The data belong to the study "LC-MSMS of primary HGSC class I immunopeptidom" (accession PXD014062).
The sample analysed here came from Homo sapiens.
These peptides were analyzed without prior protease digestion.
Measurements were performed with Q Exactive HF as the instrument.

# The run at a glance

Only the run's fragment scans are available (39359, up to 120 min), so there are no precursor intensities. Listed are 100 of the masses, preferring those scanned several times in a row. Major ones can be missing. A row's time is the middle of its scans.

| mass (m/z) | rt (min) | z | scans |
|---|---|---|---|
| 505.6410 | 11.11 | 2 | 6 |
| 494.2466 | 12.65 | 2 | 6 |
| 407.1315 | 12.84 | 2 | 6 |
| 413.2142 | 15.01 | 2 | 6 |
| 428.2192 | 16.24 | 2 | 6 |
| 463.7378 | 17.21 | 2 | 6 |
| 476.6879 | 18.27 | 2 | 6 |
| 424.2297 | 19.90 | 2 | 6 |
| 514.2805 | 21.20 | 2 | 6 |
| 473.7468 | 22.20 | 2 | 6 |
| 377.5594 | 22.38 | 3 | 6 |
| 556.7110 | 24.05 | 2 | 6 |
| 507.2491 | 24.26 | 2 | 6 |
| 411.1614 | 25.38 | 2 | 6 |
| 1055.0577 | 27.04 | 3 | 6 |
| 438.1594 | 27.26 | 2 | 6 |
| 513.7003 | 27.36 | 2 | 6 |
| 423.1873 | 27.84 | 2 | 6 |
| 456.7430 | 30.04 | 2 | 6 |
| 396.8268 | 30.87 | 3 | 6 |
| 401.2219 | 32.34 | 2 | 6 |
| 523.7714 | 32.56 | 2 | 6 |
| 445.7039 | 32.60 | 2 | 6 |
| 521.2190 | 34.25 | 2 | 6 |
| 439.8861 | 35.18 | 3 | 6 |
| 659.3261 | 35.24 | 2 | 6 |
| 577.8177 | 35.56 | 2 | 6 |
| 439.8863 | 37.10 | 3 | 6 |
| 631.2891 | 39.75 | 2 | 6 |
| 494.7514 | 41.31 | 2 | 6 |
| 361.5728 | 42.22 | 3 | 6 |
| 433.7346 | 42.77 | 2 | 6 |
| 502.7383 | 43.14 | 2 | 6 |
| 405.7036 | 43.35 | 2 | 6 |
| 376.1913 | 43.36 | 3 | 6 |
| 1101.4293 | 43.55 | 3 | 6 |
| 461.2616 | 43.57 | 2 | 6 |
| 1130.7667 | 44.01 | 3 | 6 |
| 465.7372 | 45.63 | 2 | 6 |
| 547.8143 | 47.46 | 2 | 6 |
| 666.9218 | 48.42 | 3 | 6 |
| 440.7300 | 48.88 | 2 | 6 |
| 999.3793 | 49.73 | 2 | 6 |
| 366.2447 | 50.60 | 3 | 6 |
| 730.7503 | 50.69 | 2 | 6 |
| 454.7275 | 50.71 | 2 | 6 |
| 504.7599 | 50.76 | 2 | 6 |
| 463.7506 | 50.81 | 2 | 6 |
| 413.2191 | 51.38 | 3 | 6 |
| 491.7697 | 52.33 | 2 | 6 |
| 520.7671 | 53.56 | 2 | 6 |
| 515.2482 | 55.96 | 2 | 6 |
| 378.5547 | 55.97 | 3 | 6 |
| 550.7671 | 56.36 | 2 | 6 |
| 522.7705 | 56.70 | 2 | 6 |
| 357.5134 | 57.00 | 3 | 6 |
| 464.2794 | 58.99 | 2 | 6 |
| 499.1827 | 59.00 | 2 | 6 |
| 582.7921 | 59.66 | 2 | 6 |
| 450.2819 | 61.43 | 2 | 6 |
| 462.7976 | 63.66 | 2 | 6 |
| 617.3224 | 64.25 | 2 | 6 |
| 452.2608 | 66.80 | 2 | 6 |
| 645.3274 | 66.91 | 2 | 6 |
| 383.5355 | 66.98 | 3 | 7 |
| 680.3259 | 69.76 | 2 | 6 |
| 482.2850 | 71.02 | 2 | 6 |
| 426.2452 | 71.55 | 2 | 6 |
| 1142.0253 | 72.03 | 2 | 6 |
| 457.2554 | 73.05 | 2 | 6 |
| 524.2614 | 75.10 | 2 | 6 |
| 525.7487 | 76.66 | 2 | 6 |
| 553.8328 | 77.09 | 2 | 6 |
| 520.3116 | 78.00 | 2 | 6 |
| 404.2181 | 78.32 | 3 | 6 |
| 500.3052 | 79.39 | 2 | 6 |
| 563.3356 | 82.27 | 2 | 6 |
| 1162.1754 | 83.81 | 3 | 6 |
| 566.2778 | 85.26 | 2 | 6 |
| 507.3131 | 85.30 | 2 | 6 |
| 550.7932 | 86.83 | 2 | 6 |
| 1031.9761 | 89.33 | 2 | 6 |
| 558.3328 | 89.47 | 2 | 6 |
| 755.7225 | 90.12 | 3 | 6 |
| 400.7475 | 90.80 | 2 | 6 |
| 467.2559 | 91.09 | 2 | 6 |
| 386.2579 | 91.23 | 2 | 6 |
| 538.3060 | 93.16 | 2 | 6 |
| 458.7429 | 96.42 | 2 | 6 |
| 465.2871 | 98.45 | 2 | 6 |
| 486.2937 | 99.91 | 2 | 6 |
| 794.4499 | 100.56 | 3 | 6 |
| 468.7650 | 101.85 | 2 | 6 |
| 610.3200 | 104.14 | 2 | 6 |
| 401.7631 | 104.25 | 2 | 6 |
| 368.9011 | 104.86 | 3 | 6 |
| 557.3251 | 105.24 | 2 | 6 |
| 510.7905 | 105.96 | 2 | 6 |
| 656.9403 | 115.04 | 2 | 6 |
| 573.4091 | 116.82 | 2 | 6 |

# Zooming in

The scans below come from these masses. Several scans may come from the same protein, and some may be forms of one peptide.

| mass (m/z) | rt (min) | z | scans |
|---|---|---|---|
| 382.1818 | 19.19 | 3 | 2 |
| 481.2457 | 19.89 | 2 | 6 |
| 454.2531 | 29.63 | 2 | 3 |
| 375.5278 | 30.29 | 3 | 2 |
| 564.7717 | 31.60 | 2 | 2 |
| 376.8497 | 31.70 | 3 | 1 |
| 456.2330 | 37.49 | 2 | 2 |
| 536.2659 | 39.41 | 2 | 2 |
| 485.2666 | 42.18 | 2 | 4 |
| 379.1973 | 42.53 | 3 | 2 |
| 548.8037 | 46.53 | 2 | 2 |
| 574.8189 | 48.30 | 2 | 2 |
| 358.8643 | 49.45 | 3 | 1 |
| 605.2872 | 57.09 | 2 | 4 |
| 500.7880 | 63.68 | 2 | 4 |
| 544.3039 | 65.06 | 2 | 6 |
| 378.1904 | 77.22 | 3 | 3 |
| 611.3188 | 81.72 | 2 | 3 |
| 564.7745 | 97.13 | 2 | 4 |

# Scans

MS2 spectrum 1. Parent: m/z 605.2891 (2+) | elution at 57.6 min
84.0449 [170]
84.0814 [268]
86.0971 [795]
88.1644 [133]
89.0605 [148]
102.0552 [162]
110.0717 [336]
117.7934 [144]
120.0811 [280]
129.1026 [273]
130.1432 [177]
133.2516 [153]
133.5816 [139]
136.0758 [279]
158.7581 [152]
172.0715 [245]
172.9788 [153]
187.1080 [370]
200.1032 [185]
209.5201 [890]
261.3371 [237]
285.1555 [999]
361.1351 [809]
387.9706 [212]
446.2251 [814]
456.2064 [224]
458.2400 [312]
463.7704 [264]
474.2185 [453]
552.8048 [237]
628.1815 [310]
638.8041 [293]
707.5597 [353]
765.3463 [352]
Proposed peptide: no reliable match

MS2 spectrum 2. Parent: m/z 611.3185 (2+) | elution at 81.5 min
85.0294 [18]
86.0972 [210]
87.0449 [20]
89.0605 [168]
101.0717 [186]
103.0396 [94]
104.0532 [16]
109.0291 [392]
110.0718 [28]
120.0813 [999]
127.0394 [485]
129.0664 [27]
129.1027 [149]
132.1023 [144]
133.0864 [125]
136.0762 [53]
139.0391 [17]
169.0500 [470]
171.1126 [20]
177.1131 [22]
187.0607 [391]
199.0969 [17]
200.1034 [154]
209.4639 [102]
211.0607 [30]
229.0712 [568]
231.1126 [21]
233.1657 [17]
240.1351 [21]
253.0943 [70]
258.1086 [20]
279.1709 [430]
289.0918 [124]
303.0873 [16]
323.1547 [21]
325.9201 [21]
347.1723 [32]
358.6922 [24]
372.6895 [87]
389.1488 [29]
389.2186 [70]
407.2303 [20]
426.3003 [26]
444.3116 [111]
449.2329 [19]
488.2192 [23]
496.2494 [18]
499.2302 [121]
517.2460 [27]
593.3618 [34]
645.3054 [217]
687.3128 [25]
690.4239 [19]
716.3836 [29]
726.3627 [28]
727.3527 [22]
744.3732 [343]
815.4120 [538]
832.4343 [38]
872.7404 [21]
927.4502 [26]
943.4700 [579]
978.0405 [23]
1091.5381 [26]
Proposed peptide: KQMEQVAQFL [almost certain, 99%]
Interpreted peaks:
y1 132.1023
y2 279.1709
y3 407.2303
b4 517.2460
b5 645.3054
b5 2+ 323.1547
b6 744.3732
b6 2+ 372.6895
b7 815.4120
b8 943.4700
y3-H2O 389.2186
b2-NH3 240.1351
b4-H2O 499.2302
b6-H2O 726.3627
b6-NH3 727.3527
a6 716.3836
internal VA 171.1126
internal AQ 200.1034
internal EQ 258.1086
internal AQF 347.1723
internal QME 389.1488
internal MEQV 488.2192
imm. L/I 86.0972
imm. Q 101.0717
imm. M 104.0532
imm. F 120.0813

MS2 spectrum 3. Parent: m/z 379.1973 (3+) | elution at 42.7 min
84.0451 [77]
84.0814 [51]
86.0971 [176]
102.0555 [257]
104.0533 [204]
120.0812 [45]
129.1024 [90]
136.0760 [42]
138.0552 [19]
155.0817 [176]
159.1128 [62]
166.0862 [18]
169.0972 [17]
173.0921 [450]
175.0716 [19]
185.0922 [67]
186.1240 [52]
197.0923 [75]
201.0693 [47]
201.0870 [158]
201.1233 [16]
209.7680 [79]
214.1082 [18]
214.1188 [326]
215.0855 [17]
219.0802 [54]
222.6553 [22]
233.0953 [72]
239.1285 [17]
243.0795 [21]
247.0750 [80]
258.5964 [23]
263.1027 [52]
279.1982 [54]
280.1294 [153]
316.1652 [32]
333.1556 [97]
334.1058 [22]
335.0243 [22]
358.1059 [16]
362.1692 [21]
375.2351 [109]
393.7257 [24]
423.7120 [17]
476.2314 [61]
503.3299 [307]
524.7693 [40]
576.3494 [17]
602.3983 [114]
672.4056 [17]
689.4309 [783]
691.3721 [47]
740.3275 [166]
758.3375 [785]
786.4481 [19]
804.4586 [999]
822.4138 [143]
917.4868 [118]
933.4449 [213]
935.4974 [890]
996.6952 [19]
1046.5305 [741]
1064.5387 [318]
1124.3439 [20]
Proposed peptide: AEMDSVKRSL [almost certain, 99%]
Interpreted peaks:
y3 375.2351
y4 503.3299
y5 602.3983
y6 689.4309
y7 804.4586
y8 935.4974
y9 1064.5387
b2 201.0870
y2-H2O 201.1233
y6-NH3 672.4056
y7-H2O 786.4481
y7-H2O 2+ 393.7257
y8-H2O 917.4868
y9-H2O 1046.5305
a2 173.0921
internal MD-CO 219.0802
internal MD 247.0750
internal MDS 334.1058
imm. E-H2O 84.0451
imm. K-NH3 84.0814
imm. L/I 86.0971
imm. E 102.0555
imm. M 104.0533

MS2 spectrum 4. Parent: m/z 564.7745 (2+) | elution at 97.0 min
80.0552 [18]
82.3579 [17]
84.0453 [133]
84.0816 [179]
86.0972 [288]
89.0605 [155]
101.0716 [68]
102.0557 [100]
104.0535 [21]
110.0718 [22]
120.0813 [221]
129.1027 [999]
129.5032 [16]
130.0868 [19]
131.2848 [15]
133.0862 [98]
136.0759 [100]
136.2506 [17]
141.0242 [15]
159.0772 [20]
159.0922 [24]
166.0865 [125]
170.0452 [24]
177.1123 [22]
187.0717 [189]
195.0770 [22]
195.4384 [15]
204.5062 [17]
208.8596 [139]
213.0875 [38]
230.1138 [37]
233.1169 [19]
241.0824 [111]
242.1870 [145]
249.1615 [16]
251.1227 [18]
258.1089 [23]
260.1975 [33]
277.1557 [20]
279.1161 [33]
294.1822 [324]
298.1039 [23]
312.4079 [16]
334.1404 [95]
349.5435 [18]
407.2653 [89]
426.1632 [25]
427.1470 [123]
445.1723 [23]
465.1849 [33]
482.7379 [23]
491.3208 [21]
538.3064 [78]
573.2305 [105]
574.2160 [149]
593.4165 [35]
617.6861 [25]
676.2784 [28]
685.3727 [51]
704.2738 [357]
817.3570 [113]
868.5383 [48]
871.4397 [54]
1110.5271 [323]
Proposed peptide: QEGEFMLKF [almost certain, 99%]
Interpreted peaks:
y1 166.0865
y2 294.1822
y3 407.2653
y4 538.3064
y5 685.3727
y7 871.4397
b2 258.1089
y2-NH3 277.1557
b2-NH3 241.0824
b3-NH3 298.1039
b4-H2O 426.1632
b4-NH3 427.1470
b5-H2O 573.2305
b5-NH3 574.2160
b6-H2O 704.2738
b7-H2O 817.3570
a1 101.0716
a2 230.1138
internal EG-CO 159.0772
internal EG 187.0717
internal LK 242.1870
internal FM-CO 251.1227
internal FM 279.1161
internal GEF 334.1404
imm. E-H2O 84.0453
imm. K-NH3 84.0816
imm. L/I 86.0972
imm. E 102.0557
imm. M 104.0535
imm. F 120.0813

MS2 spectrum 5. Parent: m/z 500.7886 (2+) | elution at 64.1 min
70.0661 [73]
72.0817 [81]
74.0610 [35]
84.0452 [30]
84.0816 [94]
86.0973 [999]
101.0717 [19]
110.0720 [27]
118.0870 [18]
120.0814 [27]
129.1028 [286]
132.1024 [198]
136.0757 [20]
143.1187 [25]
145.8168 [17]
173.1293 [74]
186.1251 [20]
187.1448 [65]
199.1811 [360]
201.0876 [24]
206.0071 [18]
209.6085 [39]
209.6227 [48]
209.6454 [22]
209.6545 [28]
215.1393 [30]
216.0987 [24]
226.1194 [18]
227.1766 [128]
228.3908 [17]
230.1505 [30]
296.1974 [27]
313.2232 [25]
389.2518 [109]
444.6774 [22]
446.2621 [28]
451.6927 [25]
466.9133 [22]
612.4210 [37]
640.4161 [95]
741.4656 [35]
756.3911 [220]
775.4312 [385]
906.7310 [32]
Proposed peptide: not identified

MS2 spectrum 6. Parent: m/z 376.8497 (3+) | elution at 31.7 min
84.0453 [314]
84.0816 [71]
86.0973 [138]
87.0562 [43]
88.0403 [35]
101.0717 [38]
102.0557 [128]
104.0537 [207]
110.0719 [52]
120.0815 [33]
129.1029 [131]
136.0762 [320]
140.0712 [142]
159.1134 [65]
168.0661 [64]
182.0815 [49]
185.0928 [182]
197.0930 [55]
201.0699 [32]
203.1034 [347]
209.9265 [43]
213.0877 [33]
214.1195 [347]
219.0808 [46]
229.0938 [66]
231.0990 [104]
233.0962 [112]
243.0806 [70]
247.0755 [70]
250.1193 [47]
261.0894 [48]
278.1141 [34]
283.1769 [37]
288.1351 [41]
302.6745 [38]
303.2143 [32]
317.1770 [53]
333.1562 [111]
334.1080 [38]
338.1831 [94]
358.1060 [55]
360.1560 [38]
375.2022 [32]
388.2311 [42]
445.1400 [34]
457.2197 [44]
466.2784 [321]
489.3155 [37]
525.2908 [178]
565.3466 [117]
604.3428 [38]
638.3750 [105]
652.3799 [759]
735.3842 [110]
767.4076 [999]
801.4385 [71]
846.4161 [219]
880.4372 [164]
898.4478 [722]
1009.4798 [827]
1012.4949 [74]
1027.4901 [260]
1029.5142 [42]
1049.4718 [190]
Proposed peptide: TEMDSVKRY [almost certain, 99%]
Interpreted peaks:
y1 182.0815
y2 338.1831
y3 466.2784
y4 565.3466
y4 2+ 283.1769
y5 652.3799
y6 767.4076
y7 898.4478
y8 1027.4901
b2 231.0990
y6-H2O 2+ 375.2022
y7-H2O 880.4372
y8-H2O 1009.4798
b2-H2O 213.0877
a2 203.1034
internal MD-CO 219.0808
internal EM-CO 233.0962
internal EM-H2O 243.0806
internal MD 247.0755
internal EM 261.0894
internal MDS 334.1080
imm. E-H2O 84.0453
imm. K-NH3 84.0816
imm. D 88.0403
imm. E 102.0557
imm. M 104.0537
imm. Y 136.0762

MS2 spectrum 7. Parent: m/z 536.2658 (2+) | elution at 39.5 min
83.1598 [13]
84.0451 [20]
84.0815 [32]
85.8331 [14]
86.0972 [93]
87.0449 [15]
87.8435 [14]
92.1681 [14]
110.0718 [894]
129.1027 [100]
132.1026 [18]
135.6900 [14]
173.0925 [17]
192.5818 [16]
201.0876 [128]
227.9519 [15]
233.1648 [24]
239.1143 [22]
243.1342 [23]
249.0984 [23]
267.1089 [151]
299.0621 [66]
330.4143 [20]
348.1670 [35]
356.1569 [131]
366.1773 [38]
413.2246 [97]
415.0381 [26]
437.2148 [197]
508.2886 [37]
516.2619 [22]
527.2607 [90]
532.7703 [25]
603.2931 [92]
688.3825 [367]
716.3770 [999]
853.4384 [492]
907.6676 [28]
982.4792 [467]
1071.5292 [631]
Proposed peptide: REVMSLHEA [almost certain, 99%]
Interpreted peaks:
y3 356.1569
b4 516.2619
b5 603.2931
b6 716.3770
b7 853.4384
b8 982.4792
y2-H2O 201.0876
a6 688.3825
precursor-H2O 2+ 527.2607
precursor 1071.5292
internal HE-CO 239.1143
internal HE-H2O 249.0984
internal HE 267.1089
imm. E-H2O 84.0451
imm. L/I 86.0972
imm. H 110.0718

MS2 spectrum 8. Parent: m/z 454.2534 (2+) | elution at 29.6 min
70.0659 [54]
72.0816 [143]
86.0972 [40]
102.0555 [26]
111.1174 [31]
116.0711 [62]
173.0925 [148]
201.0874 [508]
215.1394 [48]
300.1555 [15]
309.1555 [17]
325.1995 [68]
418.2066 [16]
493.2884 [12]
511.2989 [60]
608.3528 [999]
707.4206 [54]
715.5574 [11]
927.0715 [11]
Proposed peptide: AEVPARPAP [almost certain, 99%]
Interpreted peaks:
y1 116.0711
y5 511.2989
y6 608.3528
y7 707.4206
b2 201.0874
b3 300.1555
a2 173.0925
internal PAR 325.1995
internal PARPA 493.2884
imm. P 70.0659
imm. V 72.0816
imm. E 102.0555

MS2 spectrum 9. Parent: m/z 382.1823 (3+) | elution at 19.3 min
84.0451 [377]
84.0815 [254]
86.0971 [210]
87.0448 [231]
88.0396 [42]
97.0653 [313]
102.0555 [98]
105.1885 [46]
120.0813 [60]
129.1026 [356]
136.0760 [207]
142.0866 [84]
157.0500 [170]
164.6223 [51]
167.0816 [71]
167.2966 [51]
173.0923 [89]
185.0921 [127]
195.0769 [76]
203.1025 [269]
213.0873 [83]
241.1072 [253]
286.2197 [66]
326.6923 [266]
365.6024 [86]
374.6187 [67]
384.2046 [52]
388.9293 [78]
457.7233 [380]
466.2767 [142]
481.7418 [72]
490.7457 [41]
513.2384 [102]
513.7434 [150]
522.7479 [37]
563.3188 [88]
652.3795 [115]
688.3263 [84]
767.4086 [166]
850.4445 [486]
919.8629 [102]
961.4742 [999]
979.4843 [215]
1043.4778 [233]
Compared with scan 6, this peptide measures about 16.00 Da heavier. Shared peaks include that scan's y3, y5 and y6. Moved by the same mass: scan 6's y8 to 1043.4778.
Proposed peptide: TEM(ox)DSVKRY [almost certain, 99%]
Interpreted peaks:
y3 466.2767
y5 652.3795
y5 2+ 326.6923
y6 767.4086
y6 2+ 384.2046
y7 2+ 457.7233
y8 1043.4778
y7-CH4SO 850.4445
y8-CH4SO 979.4843
y8-H2O 2+ 513.2384
b2-H2O 213.0873
a2 203.1025
imm. E-H2O 84.0451
imm. K-NH3 84.0815
imm. D 88.0396
imm. E 102.0555
imm. Y 136.0760

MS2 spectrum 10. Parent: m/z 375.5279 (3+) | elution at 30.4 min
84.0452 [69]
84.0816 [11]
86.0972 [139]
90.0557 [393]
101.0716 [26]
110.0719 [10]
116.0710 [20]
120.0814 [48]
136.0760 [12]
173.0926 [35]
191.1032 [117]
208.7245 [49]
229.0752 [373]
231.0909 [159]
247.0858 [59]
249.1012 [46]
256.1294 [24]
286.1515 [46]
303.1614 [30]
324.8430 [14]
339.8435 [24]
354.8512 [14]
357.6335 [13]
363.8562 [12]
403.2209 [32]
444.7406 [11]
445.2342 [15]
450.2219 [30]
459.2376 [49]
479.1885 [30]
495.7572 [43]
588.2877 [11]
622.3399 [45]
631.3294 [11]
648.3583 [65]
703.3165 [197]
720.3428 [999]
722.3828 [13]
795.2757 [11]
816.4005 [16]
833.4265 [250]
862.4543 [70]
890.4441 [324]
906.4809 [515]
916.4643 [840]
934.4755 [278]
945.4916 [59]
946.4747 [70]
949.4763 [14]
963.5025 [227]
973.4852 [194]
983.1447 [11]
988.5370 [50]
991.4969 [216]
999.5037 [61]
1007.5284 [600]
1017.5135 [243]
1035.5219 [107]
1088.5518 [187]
Proposed peptide: REYRDLTTA [almost certain, 99%]
Interpreted peaks:
y1 90.0557
y2 191.1032
b2 286.1515
b4 2+ 303.1614
b5 720.3428
b6 833.4265
b7 934.4755
b8 1035.5219
y2-H2O 173.0926
b4-NH3 588.2877
b5-NH3 703.3165
b6-NH3 816.4005
b7-H2O 916.4643
b8-H2O 1017.5135
a7 906.4809
a8 1007.5284
imm. E-H2O 84.0452
imm. L/I 86.0972
imm. Y 136.0760

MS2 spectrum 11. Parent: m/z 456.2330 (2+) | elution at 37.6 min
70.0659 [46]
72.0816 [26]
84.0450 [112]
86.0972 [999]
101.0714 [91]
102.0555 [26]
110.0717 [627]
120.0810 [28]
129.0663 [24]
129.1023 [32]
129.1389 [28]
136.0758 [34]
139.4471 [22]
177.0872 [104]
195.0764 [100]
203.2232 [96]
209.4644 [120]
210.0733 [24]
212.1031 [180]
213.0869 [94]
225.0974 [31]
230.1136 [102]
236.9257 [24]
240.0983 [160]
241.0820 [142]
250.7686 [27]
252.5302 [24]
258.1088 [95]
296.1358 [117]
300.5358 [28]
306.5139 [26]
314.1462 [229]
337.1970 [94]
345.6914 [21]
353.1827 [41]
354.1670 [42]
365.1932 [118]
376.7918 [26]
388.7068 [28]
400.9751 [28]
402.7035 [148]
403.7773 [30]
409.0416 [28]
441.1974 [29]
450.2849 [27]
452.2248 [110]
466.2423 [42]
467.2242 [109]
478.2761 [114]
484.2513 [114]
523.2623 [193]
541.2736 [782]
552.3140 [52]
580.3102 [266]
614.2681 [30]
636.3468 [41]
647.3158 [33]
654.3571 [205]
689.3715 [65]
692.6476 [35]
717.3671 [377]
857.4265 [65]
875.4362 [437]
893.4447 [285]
Proposed peptide: QELGGLHSA [almost certain, 99%]
Interpreted peaks:
y2 177.0872
y3 314.1462
y5 484.2513
y6 541.2736
y7 654.3571
b2 258.1088
y3-H2O 296.1358
y5-H2O 466.2423
y6-H2O 523.2623
y7-H2O 636.3468
b2-H2O 240.0983
b2-NH3 241.0820
b3-H2O 353.1827
b3-NH3 354.1670
b5-H2O 467.2242
b6-H2O 580.3102
b7-H2O 717.3671
b8-H2O 2+ 402.7035
a1 101.0714
a2 230.1136
internal HS 225.0974
internal GGLH 365.1932
imm. E-H2O 84.0450
imm. L/I 86.0972
imm. E 102.0555
imm. H 110.0717

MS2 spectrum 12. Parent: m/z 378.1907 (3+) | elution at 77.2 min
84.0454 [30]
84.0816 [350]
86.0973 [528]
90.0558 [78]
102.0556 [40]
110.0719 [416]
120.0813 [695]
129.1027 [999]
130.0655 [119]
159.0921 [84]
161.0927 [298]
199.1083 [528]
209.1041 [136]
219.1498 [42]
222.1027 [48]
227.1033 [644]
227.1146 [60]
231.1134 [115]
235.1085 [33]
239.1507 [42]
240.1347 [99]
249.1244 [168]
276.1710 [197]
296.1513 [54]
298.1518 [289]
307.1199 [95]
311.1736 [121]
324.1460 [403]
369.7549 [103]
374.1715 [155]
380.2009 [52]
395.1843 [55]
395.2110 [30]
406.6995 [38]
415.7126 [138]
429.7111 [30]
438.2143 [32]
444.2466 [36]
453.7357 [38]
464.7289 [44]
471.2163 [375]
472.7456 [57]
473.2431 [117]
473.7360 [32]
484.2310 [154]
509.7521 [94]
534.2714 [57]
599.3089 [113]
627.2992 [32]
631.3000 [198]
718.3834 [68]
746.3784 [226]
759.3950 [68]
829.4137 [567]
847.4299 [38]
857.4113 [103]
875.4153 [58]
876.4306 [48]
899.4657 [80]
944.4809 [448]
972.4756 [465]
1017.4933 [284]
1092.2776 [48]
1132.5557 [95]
Proposed peptide: PEFKFWHAA [almost certain, 99%]
Interpreted peaks:
y1 90.0558
y2 161.0927
y3 298.1518
y4 484.2310
y5 631.3000
y6 759.3950
y6 2+ 380.2009
y7 2+ 453.7357
b2 227.1033
b3 374.1715
b7 972.4756
y8-H2O 1017.4933
a2 199.1083
a7 944.4809
precursor 1132.5557
internal HA 209.1041
internal FK 276.1710
internal WH-CO 296.1513
internal WH 324.1460
internal WHA 395.1843
internal FWH 471.2163
internal KFWH 599.3089
imm. E-H2O 84.0454
imm. K-NH3 84.0816
imm. E 102.0556
imm. H 110.0719
imm. F 120.0813
imm. W 159.0921

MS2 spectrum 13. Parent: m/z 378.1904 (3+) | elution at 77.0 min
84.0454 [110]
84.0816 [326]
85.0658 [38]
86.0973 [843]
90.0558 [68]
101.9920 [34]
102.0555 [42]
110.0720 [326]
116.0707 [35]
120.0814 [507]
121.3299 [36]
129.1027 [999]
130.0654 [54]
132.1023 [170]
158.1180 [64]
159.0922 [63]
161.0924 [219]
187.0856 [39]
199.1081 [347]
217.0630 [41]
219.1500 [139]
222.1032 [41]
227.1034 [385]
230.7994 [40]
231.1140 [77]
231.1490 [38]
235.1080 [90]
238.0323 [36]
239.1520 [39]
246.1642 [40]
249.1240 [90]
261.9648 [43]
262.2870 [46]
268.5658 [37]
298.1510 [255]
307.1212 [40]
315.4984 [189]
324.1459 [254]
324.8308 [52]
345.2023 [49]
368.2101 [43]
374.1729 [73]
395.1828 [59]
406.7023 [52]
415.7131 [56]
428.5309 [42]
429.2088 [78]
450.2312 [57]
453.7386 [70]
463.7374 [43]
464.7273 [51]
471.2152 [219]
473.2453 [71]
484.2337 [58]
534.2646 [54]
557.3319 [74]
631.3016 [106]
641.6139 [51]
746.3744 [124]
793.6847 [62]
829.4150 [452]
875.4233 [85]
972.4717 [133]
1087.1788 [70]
Same precursor as scan 12 and at about the same time. Shared peaks include that scan's b3, b7, y1, y2, y3, y4, y5 and y7 2+.
Proposed peptide: PEFKFWHAA [almost certain, 99%]
Interpreted peaks:
y1 90.0558
y2 161.0924
y3 298.1510
y4 484.2337
y5 631.3016
y7 2+ 453.7386
b2 227.1034
b3 374.1729
b7 972.4717
a2 199.1081
internal WHA 395.1828
internal FWH 471.2152
imm. E-H2O 84.0454
imm. K-NH3 84.0816
imm. E 102.0555
imm. H 110.0720
imm. F 120.0814
imm. W 159.0922

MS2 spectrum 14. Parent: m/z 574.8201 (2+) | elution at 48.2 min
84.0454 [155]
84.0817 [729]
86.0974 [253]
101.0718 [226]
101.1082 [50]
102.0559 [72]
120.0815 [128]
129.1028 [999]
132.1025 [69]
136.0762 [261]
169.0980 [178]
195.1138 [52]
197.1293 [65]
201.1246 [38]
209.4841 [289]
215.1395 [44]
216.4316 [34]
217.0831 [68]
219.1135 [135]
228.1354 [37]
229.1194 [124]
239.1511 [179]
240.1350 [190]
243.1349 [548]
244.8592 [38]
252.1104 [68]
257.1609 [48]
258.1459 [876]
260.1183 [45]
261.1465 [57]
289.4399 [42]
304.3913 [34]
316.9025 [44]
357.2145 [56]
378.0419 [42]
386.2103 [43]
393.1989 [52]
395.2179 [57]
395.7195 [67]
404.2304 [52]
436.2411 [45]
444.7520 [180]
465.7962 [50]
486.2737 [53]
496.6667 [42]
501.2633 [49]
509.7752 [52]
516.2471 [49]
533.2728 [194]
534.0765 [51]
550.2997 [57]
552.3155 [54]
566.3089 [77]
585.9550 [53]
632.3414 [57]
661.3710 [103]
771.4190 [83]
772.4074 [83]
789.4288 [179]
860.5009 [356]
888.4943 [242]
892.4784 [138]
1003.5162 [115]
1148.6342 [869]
Proposed peptide: KQFEKQVEL [almost certain, 99%]
Interpreted peaks:
y1 132.1025
y2 261.1465
y7 892.4784
b2 257.1609
b3 404.2304
b4 533.2728
b5 661.3710
b6 789.4288
b6 2+ 395.2179
b7 888.4943
b7 2+ 444.7520
y2-H2O 243.1349
y8-NH3 1003.5162
b2-H2O 239.1511
b2-NH3 240.1350
b4-NH3 516.2471
b6-H2O 771.4190
b6-NH3 772.4074
b6-H2O 2+ 386.2103
b7-NH3 2+ 436.2411
a1 101.1082
a7 860.5009
precursor-NH3 2+ 566.3089
precursor 1148.6342
imm. E-H2O 84.0454
imm. K-NH3 84.0817
imm. L/I 86.0974
imm. Q 101.0718
imm. E 102.0559
imm. F 120.0815

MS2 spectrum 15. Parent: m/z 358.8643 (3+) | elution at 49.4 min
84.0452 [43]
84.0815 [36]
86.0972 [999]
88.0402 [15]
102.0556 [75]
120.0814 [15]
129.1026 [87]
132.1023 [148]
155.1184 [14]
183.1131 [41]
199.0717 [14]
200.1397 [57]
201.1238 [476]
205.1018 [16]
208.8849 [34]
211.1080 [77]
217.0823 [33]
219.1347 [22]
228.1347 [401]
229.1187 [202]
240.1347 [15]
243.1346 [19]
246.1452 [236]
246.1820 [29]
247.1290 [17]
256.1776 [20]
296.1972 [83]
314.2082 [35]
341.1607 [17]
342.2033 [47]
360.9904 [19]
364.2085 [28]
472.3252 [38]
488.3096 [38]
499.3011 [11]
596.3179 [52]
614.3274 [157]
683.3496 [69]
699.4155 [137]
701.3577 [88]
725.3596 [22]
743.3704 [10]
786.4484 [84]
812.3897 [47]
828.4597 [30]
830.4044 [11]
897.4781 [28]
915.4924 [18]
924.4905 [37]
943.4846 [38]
Proposed peptide: RVKDDIESL [almost certain, 99%]
Interpreted peaks:
y1 132.1023
y2 219.1347
b2 256.1776
b4 499.3011
b5 614.3274
b6 2+ 364.2085
b8 943.4846
y2-H2O 201.1238
b5-H2O 596.3179
a8 915.4924
internal ES-H2O 199.0717
internal ES 217.0823
internal DI 229.1187
internal IE 243.1346
imm. E-H2O 84.0452
imm. K-NH3 84.0815
imm. L/I 86.0972
imm. D 88.0402
imm. E 102.0556

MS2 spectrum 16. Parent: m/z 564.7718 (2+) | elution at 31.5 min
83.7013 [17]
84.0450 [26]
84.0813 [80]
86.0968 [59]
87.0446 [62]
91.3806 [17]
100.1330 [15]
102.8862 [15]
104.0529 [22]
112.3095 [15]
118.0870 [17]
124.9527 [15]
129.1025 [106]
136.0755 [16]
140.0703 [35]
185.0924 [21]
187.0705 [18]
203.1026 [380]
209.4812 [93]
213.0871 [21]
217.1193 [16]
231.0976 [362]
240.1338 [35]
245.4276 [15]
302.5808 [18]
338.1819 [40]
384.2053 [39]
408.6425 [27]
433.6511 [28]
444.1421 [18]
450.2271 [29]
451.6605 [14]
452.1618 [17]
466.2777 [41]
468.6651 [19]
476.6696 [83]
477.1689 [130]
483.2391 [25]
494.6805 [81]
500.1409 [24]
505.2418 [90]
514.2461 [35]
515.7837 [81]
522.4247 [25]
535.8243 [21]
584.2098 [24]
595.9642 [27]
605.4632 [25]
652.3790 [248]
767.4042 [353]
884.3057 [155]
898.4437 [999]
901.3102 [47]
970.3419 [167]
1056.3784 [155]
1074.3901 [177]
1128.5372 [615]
The same neutral mass as scan 6, in a different charge state and at about the same time. Shared peaks include that scan's b2, y2, y3, y5, y6 and y7.
Proposed peptide: TEMDSVKRY [almost certain, 99%]
Interpreted peaks:
y2 338.1819
y3 466.2777
y5 652.3790
y6 767.4042
y6 2+ 384.2053
y7 898.4437
y8 2+ 514.2461
b2 231.0976
b4 477.1689
y8-H2O 2+ 505.2418
b2-H2O 213.0871
a2 203.1026
precursor 1128.5372
imm. E-H2O 84.0450
imm. K-NH3 84.0813
imm. M 104.0529
imm. Y 136.0755

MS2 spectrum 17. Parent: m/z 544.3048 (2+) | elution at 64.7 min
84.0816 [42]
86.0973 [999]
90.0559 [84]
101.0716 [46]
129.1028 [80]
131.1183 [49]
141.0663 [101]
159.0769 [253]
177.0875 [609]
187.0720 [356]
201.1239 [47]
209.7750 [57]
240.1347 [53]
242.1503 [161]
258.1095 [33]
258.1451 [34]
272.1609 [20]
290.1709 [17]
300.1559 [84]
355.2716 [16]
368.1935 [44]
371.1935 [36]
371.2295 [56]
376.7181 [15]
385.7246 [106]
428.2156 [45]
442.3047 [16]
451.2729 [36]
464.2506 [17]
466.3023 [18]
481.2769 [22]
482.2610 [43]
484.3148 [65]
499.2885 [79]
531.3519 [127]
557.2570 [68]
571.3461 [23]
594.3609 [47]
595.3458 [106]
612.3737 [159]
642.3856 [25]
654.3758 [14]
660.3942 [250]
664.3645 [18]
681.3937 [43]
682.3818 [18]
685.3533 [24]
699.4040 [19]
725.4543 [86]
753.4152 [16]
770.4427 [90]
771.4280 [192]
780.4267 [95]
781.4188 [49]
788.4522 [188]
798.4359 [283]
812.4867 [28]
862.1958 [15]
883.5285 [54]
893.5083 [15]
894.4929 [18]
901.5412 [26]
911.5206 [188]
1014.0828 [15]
Proposed peptide: GEIQEKLLSA [almost certain, 99%]
Interpreted peaks:
y1 90.0559
y2 177.0875
y3 290.1709
y5 531.3519
y6 660.3942
y7 788.4522
y8 901.5412
y8 2+ 451.2729
b2 187.0720
b3 300.1559
b4 428.2156
b5 557.2570
b6 685.3533
b7 798.4359
b8 911.5206
y6-H2O 642.3856
y7-H2O 770.4427
y7-NH3 771.4280
y7-H2O 2+ 385.7246
y8-H2O 883.5285
b7-H2O 780.4267
b7-NH3 781.4188
b8-H2O 893.5083
b8-NH3 894.4929
a2 159.0769
a3 272.1609
internal LS 201.1239
internal EK-H2O 240.1347
internal IQ 242.1503
internal QE 258.1095
internal EK 258.1451
internal KLL 355.2716
internal EIQ 371.1935
internal EKL 371.2295
internal KLLS 442.3047
internal EKLL 484.3148
internal IQEK 499.2885
imm. K-NH3 84.0816
imm. L/I 86.0973
imm. Q 101.0716

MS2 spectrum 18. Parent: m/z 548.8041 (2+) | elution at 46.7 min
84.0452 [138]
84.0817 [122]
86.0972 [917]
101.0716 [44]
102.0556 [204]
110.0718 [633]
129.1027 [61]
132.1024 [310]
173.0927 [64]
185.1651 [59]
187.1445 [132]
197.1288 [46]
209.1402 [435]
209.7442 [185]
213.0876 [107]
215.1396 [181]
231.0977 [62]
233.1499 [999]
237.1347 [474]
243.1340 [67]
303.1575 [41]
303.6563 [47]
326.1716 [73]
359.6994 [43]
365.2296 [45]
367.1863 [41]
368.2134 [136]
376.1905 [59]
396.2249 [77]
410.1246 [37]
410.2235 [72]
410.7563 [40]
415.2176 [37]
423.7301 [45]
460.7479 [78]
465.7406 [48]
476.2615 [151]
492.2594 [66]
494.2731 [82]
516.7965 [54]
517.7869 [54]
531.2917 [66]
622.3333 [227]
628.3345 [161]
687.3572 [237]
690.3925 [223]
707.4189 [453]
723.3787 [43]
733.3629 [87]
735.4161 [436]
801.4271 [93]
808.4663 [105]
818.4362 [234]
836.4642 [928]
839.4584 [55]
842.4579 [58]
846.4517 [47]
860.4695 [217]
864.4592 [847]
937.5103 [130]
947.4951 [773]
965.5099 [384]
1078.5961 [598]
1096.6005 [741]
Proposed peptide: HVKEQLETL [almost certain, 99%]
Interpreted peaks:
y1 132.1024
y2 233.1499
y7 860.4695
b2 237.1347
b3 365.2296
b4 494.2731
b5 622.3333
b6 735.4161
b6 2+ 368.2134
b7 864.4592
b8 965.5099
y2-H2O 215.1396
y7-H2O 842.4579
b4-H2O 476.2615
b5-NH3 2+ 303.1575
b6-NH3 2+ 359.6994
b7-H2O 846.4517
b7-H2O 2+ 423.7301
b8-H2O 947.4951
a2 209.1402
a6 707.4189
a7 836.4642
a8 937.5103
precursor 1096.6005
internal ET-H2O 213.0876
internal ET 231.0977
internal LE 243.1340
imm. E-H2O 84.0452
imm. K-NH3 84.0817
imm. L/I 86.0972
imm. Q 101.0716
imm. E 102.0556
imm. H 110.0718

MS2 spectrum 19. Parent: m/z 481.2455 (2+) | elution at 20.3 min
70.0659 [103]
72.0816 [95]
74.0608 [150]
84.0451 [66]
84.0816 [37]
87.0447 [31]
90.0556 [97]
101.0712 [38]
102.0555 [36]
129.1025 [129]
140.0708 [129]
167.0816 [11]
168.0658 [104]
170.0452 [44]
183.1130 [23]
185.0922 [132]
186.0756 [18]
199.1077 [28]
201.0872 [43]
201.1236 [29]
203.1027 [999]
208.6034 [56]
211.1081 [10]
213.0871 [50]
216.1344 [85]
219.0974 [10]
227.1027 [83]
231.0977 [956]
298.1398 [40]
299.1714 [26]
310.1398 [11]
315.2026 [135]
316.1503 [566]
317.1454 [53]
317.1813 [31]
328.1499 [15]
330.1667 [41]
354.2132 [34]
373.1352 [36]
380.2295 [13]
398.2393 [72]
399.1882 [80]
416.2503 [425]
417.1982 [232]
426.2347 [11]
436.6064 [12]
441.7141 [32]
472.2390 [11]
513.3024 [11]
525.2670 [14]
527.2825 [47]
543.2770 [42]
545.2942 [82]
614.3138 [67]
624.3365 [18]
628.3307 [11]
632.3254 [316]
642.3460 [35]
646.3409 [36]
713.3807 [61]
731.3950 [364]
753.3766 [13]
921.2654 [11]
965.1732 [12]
Proposed peptide: TEVSKTPEA [almost certain, 99%]
Interpreted peaks:
y1 90.0556
y2 219.0974
y3 316.1503
y6 632.3254
y7 731.3950
b2 231.0977
b3 330.1667
b4 417.1982
b5 545.2942
b6 646.3409
y2-H2O 201.0872
y3-H2O 298.1398
y6-H2O 614.3138
y7-H2O 713.3807
b2-H2O 213.0871
b4-H2O 399.1882
b5-H2O 527.2825
b6-H2O 628.3307
a1 74.0608
a2 203.1027
precursor-H2O 2+ 472.2390
internal TP 199.1077
internal SK 216.1344
internal PE 227.1027
internal SKT-H2O 299.1714
internal TPE-H2O 310.1398
internal VSK 315.2026
internal SKT 317.1813
internal TPE 328.1499
internal VSKT 416.2503
imm. P 70.0659
imm. V 72.0816
imm. E-H2O 84.0451
imm. K-NH3 84.0816
imm. E 102.0555

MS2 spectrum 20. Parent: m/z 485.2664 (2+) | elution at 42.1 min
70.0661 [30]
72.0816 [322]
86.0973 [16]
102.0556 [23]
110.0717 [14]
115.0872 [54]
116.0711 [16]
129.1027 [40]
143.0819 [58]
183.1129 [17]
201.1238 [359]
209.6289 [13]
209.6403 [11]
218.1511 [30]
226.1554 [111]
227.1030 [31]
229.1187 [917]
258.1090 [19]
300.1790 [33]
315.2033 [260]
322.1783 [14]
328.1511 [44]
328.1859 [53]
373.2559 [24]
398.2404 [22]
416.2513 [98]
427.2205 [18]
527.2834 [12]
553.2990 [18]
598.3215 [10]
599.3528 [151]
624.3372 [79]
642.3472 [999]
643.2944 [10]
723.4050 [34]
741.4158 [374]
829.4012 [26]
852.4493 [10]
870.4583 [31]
Proposed peptide: VEVPETPKA [almost certain, 99%]
Interpreted peaks:
y2 218.1511
y3 315.2033
y4 416.2513
y6 642.3472
y7 741.4158
y8 870.4583
b2 229.1187
b3 328.1859
y4-H2O 398.2404
y5-H2O 527.2834
y6-H2O 624.3372
y7-H2O 723.4050
y8-H2O 852.4493
y8-NH3 2+ 427.2205
a2 201.1238
internal PK 226.1554
internal PE 227.1030
internal PET 328.1511
internal PETPK 553.2990
imm. P 70.0661
imm. V 72.0816
imm. E 102.0556

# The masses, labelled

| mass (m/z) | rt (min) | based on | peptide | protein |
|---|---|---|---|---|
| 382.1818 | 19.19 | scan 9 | TEM(ox)DSVKRY | EPPK1 |
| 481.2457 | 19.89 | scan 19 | TEVSKTPEA | MAGED2 |
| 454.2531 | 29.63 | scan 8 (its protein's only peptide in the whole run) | AEVPARPAP | MAGI3 (rests on one peptide) |
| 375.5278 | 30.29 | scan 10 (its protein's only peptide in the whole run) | REYRDLTTA | RPL18A (rests on one peptide) |
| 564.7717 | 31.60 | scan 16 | TEMDSVKRY | EPPK1 |
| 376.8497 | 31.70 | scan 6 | TEMDSVKRY | EPPK1 |
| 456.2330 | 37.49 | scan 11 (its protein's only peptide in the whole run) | QELGGLHSA | INTS2 (rests on one peptide) |
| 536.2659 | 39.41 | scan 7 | REVMSLHEA | EPPK1 |
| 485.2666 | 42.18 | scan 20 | VEVPETPKA | MAGED2 |
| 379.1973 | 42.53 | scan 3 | AEMDSVKRSL | EPPK1 |
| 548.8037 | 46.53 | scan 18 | HVKEQLETL | NCAPH2 |
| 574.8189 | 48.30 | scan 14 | KQFEKQVEL | DYNC1H1 |
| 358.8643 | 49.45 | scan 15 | RVKDDIESL | DYNC1H1 |
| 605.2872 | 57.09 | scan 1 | unknown | - |
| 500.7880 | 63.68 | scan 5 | unknown | - |
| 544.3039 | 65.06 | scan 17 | GEIQEKLLSA | EPPK1 |
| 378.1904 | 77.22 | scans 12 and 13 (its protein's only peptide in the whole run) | PEFKFWHAA | RER1 (rests on one peptide) |
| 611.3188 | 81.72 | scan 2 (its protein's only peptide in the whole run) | KQMEQVAQFL | TAGLN (rests on one peptide) |
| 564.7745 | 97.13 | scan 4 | QEGEFMLKF | TRIM2 |

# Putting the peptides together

- Scans 3, 6, 7, 9, 16 and 17: 4 peptides of Epiplakin (EPPK1, P58107). These scans cover residues 1558-1567, 1908-1916, 2294-2303 and 2747-2755 of its 5088 residues.
- Scans 14 and 15: 2 peptides of Cytoplasmic dynein 1 heavy chain 1 (DYNC1H1, Q14204). These scans cover residues 611-619 and 1181-1189 of its 4646 residues.
- Scans 19 and 20: 2 peptides of Melanoma-associated antigen D2 (MAGED2, Q9UNF1). These scans cover residues 37-45 and 67-75 of its 606 residues.